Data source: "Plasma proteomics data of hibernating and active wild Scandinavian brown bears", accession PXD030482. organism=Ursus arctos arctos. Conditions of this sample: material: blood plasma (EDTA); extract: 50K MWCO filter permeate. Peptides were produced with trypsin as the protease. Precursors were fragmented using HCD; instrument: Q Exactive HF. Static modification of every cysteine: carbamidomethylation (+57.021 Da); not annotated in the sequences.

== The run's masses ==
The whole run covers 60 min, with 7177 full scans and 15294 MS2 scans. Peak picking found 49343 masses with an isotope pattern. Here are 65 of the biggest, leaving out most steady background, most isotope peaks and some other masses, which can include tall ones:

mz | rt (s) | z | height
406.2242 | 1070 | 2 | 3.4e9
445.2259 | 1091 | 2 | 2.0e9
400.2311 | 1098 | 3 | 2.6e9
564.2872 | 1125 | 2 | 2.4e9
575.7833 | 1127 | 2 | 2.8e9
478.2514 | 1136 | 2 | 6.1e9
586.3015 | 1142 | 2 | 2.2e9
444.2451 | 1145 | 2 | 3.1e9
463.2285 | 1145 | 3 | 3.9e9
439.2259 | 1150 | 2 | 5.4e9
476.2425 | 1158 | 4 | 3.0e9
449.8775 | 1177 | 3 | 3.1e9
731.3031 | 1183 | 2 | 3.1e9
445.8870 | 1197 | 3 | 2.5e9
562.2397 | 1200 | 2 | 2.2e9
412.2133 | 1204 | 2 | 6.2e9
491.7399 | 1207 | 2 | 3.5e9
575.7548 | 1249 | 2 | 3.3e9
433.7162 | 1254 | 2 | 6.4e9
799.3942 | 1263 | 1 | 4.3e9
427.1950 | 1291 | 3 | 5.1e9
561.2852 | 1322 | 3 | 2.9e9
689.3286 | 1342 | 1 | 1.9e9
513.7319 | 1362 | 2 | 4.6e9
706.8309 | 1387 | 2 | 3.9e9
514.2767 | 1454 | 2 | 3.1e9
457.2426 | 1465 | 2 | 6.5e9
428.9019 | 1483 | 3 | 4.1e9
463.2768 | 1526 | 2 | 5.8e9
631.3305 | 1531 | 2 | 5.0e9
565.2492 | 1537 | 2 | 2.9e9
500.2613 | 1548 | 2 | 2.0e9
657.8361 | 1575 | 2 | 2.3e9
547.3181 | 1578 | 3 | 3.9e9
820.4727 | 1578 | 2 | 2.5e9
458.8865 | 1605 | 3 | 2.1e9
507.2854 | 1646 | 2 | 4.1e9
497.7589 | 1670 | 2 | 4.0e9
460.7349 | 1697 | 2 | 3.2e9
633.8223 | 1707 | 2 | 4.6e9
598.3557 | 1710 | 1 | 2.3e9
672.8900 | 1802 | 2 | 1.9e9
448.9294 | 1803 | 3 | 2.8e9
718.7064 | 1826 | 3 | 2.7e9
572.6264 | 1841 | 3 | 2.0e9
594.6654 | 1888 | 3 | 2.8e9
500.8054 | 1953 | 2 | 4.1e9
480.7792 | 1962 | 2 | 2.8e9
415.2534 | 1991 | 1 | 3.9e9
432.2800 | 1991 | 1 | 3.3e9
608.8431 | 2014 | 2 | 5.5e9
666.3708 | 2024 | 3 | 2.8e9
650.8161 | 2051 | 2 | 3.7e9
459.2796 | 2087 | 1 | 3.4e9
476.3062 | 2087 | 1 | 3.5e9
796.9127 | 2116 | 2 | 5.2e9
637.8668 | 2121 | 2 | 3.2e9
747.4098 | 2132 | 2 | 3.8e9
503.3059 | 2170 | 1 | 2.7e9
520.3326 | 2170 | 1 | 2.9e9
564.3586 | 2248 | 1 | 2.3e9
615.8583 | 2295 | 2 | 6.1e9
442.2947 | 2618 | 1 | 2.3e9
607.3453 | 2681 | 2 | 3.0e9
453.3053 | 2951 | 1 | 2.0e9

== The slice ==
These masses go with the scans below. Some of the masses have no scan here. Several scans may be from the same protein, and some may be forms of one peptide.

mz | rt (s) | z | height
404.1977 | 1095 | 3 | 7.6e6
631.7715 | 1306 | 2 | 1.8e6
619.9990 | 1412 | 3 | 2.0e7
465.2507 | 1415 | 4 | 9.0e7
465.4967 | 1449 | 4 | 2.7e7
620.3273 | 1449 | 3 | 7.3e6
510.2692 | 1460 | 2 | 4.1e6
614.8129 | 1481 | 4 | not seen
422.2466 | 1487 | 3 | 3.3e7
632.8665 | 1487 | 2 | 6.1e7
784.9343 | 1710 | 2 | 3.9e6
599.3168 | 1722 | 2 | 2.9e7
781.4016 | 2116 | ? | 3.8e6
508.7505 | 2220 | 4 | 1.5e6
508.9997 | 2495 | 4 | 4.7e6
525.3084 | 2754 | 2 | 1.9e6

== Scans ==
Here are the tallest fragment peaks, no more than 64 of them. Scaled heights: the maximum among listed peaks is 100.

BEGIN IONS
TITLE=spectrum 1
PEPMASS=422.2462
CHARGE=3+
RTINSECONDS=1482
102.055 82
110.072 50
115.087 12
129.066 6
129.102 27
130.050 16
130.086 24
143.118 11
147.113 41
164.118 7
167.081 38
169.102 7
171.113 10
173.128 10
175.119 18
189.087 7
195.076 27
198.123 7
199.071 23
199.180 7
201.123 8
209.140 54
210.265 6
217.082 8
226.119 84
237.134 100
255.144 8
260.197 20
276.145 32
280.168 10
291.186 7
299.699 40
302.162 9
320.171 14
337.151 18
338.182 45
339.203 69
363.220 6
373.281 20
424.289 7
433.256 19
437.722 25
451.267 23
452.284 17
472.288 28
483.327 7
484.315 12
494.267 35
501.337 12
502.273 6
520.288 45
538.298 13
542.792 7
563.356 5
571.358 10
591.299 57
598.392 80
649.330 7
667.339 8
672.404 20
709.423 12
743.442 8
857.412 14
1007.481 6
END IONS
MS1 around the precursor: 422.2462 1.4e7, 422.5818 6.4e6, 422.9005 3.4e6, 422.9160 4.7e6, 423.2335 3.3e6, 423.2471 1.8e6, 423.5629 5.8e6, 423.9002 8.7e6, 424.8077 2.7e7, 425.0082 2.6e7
Ranked matches: {"HVTLSEPQIIK": 0.99}
From: Beta-2-microglobulin (B2M, A0A452RW07, Ursus americanus)
Fragment ions: imm. E 102.055, imm. H 110.072, y1-H2O 129.102, y1-NH3 130.086, y1 147.113, int(VT-CO) 173.128, int(SE-CO) 189.087, int(PQ-CO) 198.123, int(SE-H2O) 199.071, int(VT) 201.123, a2 209.140, int(SE) 217.082, int(PQ) 226.119, b2 237.134, y2 260.197, y5-NH3^2+ 291.186, y5^2+ 299.699, b3-H2O 320.171, b3 338.182, int(PQI) 339.203, y3 373.281, b4-H2O 433.256, b8-H2O^2+ 437.722, b4 451.267, int(PQII) 452.284, y4-H2O 483.327, y4-NH3 484.315, b9-H2O^2+ 494.267, y4 501.337, b5-H2O 520.288, b5 538.298, y5 598.392, b6-H2O 649.330, b6 667.339, y6-H2O 709.423

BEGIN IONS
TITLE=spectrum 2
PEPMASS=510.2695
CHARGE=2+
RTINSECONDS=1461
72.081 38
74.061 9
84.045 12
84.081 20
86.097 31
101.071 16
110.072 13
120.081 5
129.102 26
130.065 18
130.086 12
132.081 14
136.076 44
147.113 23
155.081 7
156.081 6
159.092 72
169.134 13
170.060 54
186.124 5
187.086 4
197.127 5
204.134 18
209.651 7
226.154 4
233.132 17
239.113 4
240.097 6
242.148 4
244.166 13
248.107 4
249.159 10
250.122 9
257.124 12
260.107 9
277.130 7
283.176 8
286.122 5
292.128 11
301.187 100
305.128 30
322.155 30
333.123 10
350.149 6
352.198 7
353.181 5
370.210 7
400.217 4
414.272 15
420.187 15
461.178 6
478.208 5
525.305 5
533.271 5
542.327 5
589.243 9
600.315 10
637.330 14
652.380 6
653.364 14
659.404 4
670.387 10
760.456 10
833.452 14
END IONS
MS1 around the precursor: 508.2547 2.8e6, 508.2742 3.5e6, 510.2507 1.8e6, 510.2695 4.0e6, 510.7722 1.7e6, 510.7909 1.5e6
Ranked matches: {"WYQQLPGK": 0.99}
From: Ig-like domain-containing protein (A0A452QHI1, Ursus americanus)
Fragment ions: imm. Q-NH3 84.045, imm. K-NH3 84.081, imm. L/I 86.097, imm. Q 101.071, y1-H2O 129.102, y1-NH3 130.086, imm. Y 136.076, y1 147.113, int(PG) 155.081, imm. W 159.092, y2-H2O 186.124, y2 204.134, int(QL) 242.148, int(QQ) 257.124, y3-H2O 283.176, int(YQ) 292.128, y3 301.187, a2 322.155, b2 350.149, int(QQL) 370.210, y4 414.272, int(YQQ) 420.187, b3-NH3 461.178, b3 478.208, y5-NH3 525.305, int(YQQL) 533.271, y5 542.327, b4-NH3 589.243, y6-NH3 653.364, y6 670.387, y7 833.452

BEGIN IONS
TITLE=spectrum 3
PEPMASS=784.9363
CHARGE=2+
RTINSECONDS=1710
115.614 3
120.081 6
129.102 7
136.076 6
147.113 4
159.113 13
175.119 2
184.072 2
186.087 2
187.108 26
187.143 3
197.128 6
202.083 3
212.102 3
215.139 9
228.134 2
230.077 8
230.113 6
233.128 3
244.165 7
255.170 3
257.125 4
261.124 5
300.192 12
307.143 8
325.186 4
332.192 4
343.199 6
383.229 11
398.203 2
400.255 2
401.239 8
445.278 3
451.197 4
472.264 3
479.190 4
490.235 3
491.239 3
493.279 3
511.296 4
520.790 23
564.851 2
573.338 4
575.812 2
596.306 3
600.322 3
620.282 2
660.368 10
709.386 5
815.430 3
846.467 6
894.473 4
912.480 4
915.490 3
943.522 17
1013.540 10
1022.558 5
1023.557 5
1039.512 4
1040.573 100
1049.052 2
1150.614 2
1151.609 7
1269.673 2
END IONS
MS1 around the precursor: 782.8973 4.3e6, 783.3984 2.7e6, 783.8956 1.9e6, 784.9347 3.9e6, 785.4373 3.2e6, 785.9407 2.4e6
Ranked matches: {"SVLTQPPSVSGALGQK": 0.99}
From: Ig-like domain-containing protein (A0A452QHI1, Ursus americanus)
Fragment ions: y1-H2O 129.102, y1 147.113, a2 159.113, int(GQ) 186.087, b2 187.108, int(LT-CO) 187.143, int(LT-H2O) 197.128, int(TQ-H2O) 212.102, int(LT) 215.139, int(TQ) 230.113, b3 300.192, int(LTQ-H2O) 325.186, y3 332.192, int(LTQ) 343.199, b4-H2O 383.229, b4 401.239, y4 445.278, y10^2+ 472.264, y11^2+ 520.790, y6 573.338, y12-H2O^2+ 575.812, y7 660.368, y9 846.467, y10 943.522, y11-H2O 1022.558, y11-H2O iso1 1023.557, y11 1040.573, y12-H2O 1150.614, y12-NH3 1151.609, y13 1269.673

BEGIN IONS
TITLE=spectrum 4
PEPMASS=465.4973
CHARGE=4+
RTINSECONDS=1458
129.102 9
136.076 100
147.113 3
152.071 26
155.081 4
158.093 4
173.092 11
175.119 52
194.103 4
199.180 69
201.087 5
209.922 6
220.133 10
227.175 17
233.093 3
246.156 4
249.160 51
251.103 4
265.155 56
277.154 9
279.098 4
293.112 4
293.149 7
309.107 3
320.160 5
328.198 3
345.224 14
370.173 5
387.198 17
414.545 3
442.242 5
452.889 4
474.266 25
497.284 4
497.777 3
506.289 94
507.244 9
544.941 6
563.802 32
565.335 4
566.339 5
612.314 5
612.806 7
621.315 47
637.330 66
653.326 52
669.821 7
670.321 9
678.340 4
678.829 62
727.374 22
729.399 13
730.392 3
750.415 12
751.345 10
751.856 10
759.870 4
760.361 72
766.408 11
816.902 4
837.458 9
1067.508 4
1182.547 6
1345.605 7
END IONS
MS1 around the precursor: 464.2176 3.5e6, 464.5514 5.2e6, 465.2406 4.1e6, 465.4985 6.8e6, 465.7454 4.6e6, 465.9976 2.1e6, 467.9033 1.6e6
Ranked matches: {"LLIYDN(deam)DKRPSGVPDR": 0.99}
From: Ig-like domain-containing protein (A0A452QHI1, Ursus americanus)
Fragment ions: imm. Y 136.076, y1-NH3 158.093, y1 175.119, y3^2+ 194.103, a2 199.180, b2 227.175, int(IY-CO) 249.160, int(YD-CO) 251.103, int(IY) 277.154, int(YD) 279.098, y3-NH3 370.173, y3 387.198, y11^3+ 414.545, y8^2+ 442.242, y12^3+ 452.889, y9-H2O^2+ 497.284, y9-NH3^2+ 497.777, y9^2+ 506.289, y13^3+ 507.244, y14^3+ 544.941, y10^2+ 563.802, y6-H2O 612.314, y11-NH3^2+ 612.806, y11^2+ 621.315, y12-H2O^2+ 669.821, y12-NH3^2+ 670.321, y12^2+ 678.829, y7 727.374, y13^2+ 760.361, y14^2+ 816.902

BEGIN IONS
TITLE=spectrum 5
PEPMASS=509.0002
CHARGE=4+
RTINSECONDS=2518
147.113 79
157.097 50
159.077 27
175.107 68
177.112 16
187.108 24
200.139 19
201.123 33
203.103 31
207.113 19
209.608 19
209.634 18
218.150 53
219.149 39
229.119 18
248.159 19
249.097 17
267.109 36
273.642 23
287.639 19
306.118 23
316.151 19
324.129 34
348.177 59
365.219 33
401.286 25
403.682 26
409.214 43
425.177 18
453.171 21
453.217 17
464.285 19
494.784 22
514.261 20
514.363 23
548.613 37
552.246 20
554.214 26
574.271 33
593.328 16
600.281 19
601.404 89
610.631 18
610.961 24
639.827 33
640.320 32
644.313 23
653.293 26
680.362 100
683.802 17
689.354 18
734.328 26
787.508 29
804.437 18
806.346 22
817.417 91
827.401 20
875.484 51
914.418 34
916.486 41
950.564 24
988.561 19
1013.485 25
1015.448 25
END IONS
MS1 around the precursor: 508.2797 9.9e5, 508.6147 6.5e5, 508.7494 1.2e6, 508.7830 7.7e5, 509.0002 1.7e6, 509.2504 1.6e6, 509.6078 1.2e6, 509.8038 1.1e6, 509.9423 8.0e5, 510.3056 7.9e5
Ranked matches: {"QMEHFLDHWKSFVAEK with an M+1 precursor": 0.35, "something else": 0.65}
From: E3 ubiquitin-protein ligase RNF213 (RNF213, A0A452SU24, Ursus americanus), if the peptide is right
Fragment ions: y1 147.113, y13^3+ 548.613, y5 593.328, y6 680.362

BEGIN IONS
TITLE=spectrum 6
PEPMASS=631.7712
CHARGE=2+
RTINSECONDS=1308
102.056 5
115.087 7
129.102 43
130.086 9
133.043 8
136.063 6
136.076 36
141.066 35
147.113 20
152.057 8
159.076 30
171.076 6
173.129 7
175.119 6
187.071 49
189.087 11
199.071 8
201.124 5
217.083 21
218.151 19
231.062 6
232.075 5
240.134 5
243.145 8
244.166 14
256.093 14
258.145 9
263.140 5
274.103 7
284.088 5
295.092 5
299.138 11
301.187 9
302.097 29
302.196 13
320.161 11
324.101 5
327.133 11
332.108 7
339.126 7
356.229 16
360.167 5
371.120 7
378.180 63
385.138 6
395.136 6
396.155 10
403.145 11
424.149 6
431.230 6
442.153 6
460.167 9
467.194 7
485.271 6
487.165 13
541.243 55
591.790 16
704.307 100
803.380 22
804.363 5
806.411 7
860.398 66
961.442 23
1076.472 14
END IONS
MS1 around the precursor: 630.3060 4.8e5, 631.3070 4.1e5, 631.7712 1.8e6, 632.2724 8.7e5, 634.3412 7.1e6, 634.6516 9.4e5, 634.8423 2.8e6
Ranked matches: {"ADDTGVYYCAK": 0.75, "something else": 0.25}
Fragment ions: y1-H2O 129.102, y1-NH3 130.086, imm. C(cam) 133.043, imm. Y 136.076, y1 147.113, a2 159.076, b2 187.071, int(DT-CO) 189.087, int(DT-H2O) 199.071, y2-NH3 201.124, int(DT) 217.083, y2 218.151, int(DD) 231.062, int(CA) 232.075, int(TGV-H2O) 240.134, int(TGV) 258.145, int(VY) 263.140, a3 274.103, b3-H2O 284.088, int(YY-CO) 299.138, b3 302.097, int(GVY) 320.161, int(YC) 324.101, int(YY) 327.133, int(DDT) 332.108, y3-H2O 360.167, y3 378.180, b4-H2O 385.138, int(YCA) 395.136, b4 403.145, b5-H2O 442.153, b5 460.167, int(YYC) 487.165, y4 541.243, y5 704.307, y6 803.380, y7 860.398, y8 961.442, y9 1076.472

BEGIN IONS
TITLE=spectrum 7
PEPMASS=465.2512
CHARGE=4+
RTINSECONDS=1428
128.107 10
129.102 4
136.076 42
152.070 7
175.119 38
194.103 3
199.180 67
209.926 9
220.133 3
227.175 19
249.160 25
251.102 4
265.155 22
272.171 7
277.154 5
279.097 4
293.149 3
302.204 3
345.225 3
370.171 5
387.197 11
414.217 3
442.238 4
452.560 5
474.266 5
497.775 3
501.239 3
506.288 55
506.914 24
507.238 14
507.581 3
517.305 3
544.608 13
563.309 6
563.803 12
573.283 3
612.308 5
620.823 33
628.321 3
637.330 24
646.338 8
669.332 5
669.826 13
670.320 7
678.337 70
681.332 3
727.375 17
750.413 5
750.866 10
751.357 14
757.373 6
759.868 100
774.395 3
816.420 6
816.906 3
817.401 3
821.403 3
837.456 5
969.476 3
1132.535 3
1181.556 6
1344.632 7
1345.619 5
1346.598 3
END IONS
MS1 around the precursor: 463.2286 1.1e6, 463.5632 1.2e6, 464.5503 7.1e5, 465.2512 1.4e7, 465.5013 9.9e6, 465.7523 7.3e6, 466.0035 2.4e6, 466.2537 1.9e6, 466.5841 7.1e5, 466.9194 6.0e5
Relative to scan 4, this peptide measures about 0.98 Da lighter. Shared peaks include scan 4's b2, y1, y3, y3^2+, y7, y8^2+, y9^2+ and y10^2+. Moved by the same mass, divided by the ion's charge: that scan's y11^2+ to 620.823, y11^3+ to 414.217, y12^2+ to 678.337, y12^3+ to 452.560, y13^2+ to 759.868.
Ranked matches: {"LLIYDNDKRPSGVPDR": 0.99}
From: Ig-like domain-containing protein (A0A452QHI1, Ursus americanus)
Fragment ions: imm. Y 136.076, y1 175.119, y3^2+ 194.103, a2 199.180, b2 227.175, int(IY-CO) 249.160, int(YD-CO) 251.102, int(IY) 277.154, int(YD) 279.097, y3-NH3 370.171, y3 387.197, y11^3+ 414.217, y8^2+ 442.238, y12^3+ 452.560, y9-NH3^2+ 497.775, y9^2+ 506.288, y13^3+ 506.914, y14^3+ 544.608, y10^2+ 563.803, y6-H2O 612.308, y11^2+ 620.823, y12-H2O^2+ 669.332, y12-NH3^2+ 669.826, y12^2+ 678.337, y7 727.375, y13-H2O^2+ 750.866, y13-NH3^2+ 751.357, y13^2+ 759.868

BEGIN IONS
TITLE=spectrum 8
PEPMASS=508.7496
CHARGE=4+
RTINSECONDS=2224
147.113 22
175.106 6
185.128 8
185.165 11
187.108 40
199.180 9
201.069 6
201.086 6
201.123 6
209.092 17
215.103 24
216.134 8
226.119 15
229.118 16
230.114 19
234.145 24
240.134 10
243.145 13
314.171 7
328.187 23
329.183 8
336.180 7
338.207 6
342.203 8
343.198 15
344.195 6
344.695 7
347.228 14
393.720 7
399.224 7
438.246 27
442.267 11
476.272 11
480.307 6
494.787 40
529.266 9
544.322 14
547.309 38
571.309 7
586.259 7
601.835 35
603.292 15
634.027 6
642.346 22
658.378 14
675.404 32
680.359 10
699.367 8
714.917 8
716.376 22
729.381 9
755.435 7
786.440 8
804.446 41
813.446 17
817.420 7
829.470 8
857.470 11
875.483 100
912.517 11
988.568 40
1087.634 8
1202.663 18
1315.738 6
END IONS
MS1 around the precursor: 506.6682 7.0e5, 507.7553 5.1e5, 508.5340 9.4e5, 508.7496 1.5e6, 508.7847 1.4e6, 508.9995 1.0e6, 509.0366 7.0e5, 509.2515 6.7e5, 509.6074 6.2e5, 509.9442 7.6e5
Ranked matches: {"VDLEEMTERHLEDLSSK with an M+1 precursor": 0.35, "something else": 0.65}
From: E3 ubiquitin-protein ligase RNF213 (RNF213, A0A452SU24, Ursus americanus), if the peptide is right
Fragment ions: y1 147.113, a2 187.108, b2 215.103, y2-H2O 216.134, y2 234.145, b3 328.187

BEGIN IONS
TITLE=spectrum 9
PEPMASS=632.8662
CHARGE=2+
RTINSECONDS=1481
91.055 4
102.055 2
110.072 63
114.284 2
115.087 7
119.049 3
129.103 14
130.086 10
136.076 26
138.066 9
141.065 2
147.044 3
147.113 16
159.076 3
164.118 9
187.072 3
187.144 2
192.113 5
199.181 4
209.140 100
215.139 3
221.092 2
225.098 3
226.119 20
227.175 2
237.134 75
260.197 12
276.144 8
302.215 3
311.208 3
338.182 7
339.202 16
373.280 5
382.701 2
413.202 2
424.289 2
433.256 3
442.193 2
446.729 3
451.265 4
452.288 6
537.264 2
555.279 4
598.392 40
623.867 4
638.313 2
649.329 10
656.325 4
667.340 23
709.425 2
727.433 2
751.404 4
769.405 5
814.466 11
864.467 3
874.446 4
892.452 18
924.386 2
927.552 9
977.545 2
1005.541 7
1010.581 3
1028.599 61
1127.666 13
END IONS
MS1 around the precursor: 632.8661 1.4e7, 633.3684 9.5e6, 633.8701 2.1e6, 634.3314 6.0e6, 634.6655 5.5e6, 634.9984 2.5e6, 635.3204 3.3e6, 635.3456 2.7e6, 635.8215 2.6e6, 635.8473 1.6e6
Same neutral mass as scan 1, in a different charge state and at about the same time. The peaks in common include scan 1's b2, b3, b4, b6, y1, y2, y3 and y5.
Ranked matches: {"HVTLSEPQIIK": 0.99}
From: Beta-2-microglobulin (B2M, A0A452RW07, Ursus americanus)
Fragment ions: imm. E 102.055, imm. H 110.072, y1-H2O 129.103, y1-NH3 130.086, y1 147.113, int(TL-CO) 187.144, int(II-CO) 199.181, a2 209.140, int(TL) 215.139, int(PQ) 226.119, int(II) 227.175, b2 237.134, y2 260.197, b3 338.182, int(PQI) 339.202, y3 373.280, b7^2+ 382.701, b4-H2O 433.256, int(SEPQ) 442.193, b8^2+ 446.729, b4 451.265, int(PQII) 452.288, y5 598.392, precursor-H2O^2+ 623.867, b6-H2O 649.329, b6 667.340, y6-H2O 709.425, y6 727.433, y7 814.466, b8-H2O 874.446, b8 892.452, y8 927.552, a9 977.545, b9 1005.541, y9-H2O 1010.581, y9 1028.599, y10 1127.666

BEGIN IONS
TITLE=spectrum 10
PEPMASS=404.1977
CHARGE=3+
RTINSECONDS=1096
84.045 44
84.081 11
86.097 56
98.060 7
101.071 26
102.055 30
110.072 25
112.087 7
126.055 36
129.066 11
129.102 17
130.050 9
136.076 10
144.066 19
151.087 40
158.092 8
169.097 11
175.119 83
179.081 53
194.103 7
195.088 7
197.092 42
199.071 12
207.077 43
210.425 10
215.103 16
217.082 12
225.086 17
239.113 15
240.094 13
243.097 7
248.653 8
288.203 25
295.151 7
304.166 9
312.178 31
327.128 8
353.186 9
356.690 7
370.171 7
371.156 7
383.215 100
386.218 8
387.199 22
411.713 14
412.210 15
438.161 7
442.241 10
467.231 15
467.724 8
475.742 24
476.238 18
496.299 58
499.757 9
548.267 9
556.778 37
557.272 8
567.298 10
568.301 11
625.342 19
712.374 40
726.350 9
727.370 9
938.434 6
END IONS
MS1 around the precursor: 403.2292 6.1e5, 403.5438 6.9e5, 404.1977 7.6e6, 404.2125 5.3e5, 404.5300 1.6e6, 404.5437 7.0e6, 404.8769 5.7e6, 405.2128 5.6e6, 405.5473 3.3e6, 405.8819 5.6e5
Ranked matches: none found

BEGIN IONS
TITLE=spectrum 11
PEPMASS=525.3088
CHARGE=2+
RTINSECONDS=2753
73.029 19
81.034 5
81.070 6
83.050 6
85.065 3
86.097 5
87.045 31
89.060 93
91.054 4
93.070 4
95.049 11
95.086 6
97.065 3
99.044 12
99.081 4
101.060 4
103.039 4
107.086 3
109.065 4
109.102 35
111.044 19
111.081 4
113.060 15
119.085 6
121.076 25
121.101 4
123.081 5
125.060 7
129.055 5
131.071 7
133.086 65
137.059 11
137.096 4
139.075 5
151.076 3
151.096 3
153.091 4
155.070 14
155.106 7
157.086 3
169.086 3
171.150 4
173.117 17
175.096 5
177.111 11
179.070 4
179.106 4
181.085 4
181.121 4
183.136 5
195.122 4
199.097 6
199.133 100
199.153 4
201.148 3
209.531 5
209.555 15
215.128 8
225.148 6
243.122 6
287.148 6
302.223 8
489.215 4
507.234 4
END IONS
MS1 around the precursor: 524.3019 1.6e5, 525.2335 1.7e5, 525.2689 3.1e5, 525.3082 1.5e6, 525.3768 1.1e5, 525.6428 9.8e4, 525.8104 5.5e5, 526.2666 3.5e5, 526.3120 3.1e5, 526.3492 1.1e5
Ranked matches: no peptide assigned

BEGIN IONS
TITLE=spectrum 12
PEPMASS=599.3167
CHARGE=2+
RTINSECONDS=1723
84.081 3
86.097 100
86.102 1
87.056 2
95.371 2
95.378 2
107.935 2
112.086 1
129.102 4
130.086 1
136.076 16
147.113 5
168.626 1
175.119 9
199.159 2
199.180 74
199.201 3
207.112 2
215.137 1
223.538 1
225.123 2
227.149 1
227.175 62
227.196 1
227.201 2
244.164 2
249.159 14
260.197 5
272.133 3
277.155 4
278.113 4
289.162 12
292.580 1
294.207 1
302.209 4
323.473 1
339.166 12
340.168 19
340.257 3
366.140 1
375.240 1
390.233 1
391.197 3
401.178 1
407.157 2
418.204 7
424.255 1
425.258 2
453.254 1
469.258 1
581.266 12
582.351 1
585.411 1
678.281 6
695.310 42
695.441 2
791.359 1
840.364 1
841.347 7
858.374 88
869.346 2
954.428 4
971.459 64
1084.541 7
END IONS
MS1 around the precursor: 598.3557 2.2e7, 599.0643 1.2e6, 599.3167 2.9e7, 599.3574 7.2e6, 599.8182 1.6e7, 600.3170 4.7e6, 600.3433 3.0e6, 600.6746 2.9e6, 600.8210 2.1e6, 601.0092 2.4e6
Ranked matches: {"LLIYNYENR": 0.75, "something else": 0.25}
Fragment ions: imm. L/I 86.097, imm. N 87.056, imm. R-NH3 112.086, imm. Y 136.076, y1 175.119, a2 199.180, b2 227.175, int(IY-CO) 249.159, y2-NH3 272.133, int(IY) 277.155, int(YN) 278.113, y2 289.162, b3 340.257, int(IYN) 391.197, y3-NH3 401.178, int(NYE) 407.157, y3 418.204, y4 581.266, y5-NH3 678.281, y5 695.310, y6-H2O 840.364, y6-NH3 841.347, y6 858.374, y7-NH3 954.428, y7 971.459, y8 1084.541

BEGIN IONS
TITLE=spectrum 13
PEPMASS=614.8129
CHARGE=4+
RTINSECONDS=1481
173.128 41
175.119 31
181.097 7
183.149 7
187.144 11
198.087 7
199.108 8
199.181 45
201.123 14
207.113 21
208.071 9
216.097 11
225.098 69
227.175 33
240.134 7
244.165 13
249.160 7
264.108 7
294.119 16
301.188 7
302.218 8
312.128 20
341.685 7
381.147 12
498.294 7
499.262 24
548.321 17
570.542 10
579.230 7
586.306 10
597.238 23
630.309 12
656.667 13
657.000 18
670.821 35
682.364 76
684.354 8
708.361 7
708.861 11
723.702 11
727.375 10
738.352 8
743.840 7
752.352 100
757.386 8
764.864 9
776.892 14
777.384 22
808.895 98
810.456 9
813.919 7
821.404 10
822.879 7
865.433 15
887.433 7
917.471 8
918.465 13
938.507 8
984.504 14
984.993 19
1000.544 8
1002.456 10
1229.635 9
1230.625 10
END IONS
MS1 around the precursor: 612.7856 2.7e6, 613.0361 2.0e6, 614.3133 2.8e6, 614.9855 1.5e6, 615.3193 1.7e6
Ranked matches: {"ASQSISTNLHWYQQKPNQAPR with an M+2 precursor": 0.85, "something else": 0.15}
From: Ig-like domain-containing protein (A0A452SNU2, Ursus americanus)
Fragment ions: y1 175.119, y6^2+ 341.685, y16^3+ 656.667, y16^3+ iso1 657.000, y6 682.364, y11^2+ 708.361, y11^2+ iso1 708.861, y12^2+ 776.892, y7 810.456, y8 938.507, y16^2+ 984.504, y10 1229.635

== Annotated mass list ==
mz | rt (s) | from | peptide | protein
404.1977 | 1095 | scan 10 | unlabelled | -
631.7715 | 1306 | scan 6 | ADDTGVYYCAK (uncertain) | -
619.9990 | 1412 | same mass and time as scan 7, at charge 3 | LLIYDNDKRPSGVPDR | Ig-like domain-containing protein (A0A452QHI1)
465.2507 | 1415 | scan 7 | LLIYDNDKRPSGVPDR | Ig-like domain-containing protein (A0A452QHI1)
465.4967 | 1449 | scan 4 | LLIYDN(deam)DKRPSGVPDR | Ig-like domain-containing protein (A0A452QHI1)
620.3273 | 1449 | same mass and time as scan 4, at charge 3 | LLIYDN(deam)DKRPSGVPDR | Ig-like domain-containing protein (A0A452QHI1)
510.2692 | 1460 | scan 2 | WYQQLPGK | Ig-like domain-containing protein (A0A452QHI1)
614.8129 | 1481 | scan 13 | ASQSISTNLHWYQQKPNQAPR with an M+2 precursor | Ig-like domain-containing protein (A0A452SNU2)
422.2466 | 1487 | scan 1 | HVTLSEPQIIK | B2M
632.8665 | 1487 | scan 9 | HVTLSEPQIIK | B2M
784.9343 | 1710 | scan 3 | SVLTQPPSVSGALGQK | Ig-like domain-containing protein (A0A452QHI1)
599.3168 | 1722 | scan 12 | LLIYNYENR (uncertain) | -
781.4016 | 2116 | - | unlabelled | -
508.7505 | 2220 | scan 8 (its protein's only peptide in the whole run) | VDLEEMTERHLEDLSSK with an M+1 precursor (only a guess) | RNF213, if the peptide is right (rests on one peptide)
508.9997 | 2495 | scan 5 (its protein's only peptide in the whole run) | QMEHFLDHWKSFVAEK with an M+1 precursor (only a guess) | RNF213, if the peptide is right (rests on one peptide)
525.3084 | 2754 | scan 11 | unlabelled | -

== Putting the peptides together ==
- Scans 2, 3, 4 and 7: 3 peptides of Ig-like domain-containing protein (A0A452QHI1, Ursus americanus). These scans cover residues 21-36, 55-62 and 66-81 of its 153 residues.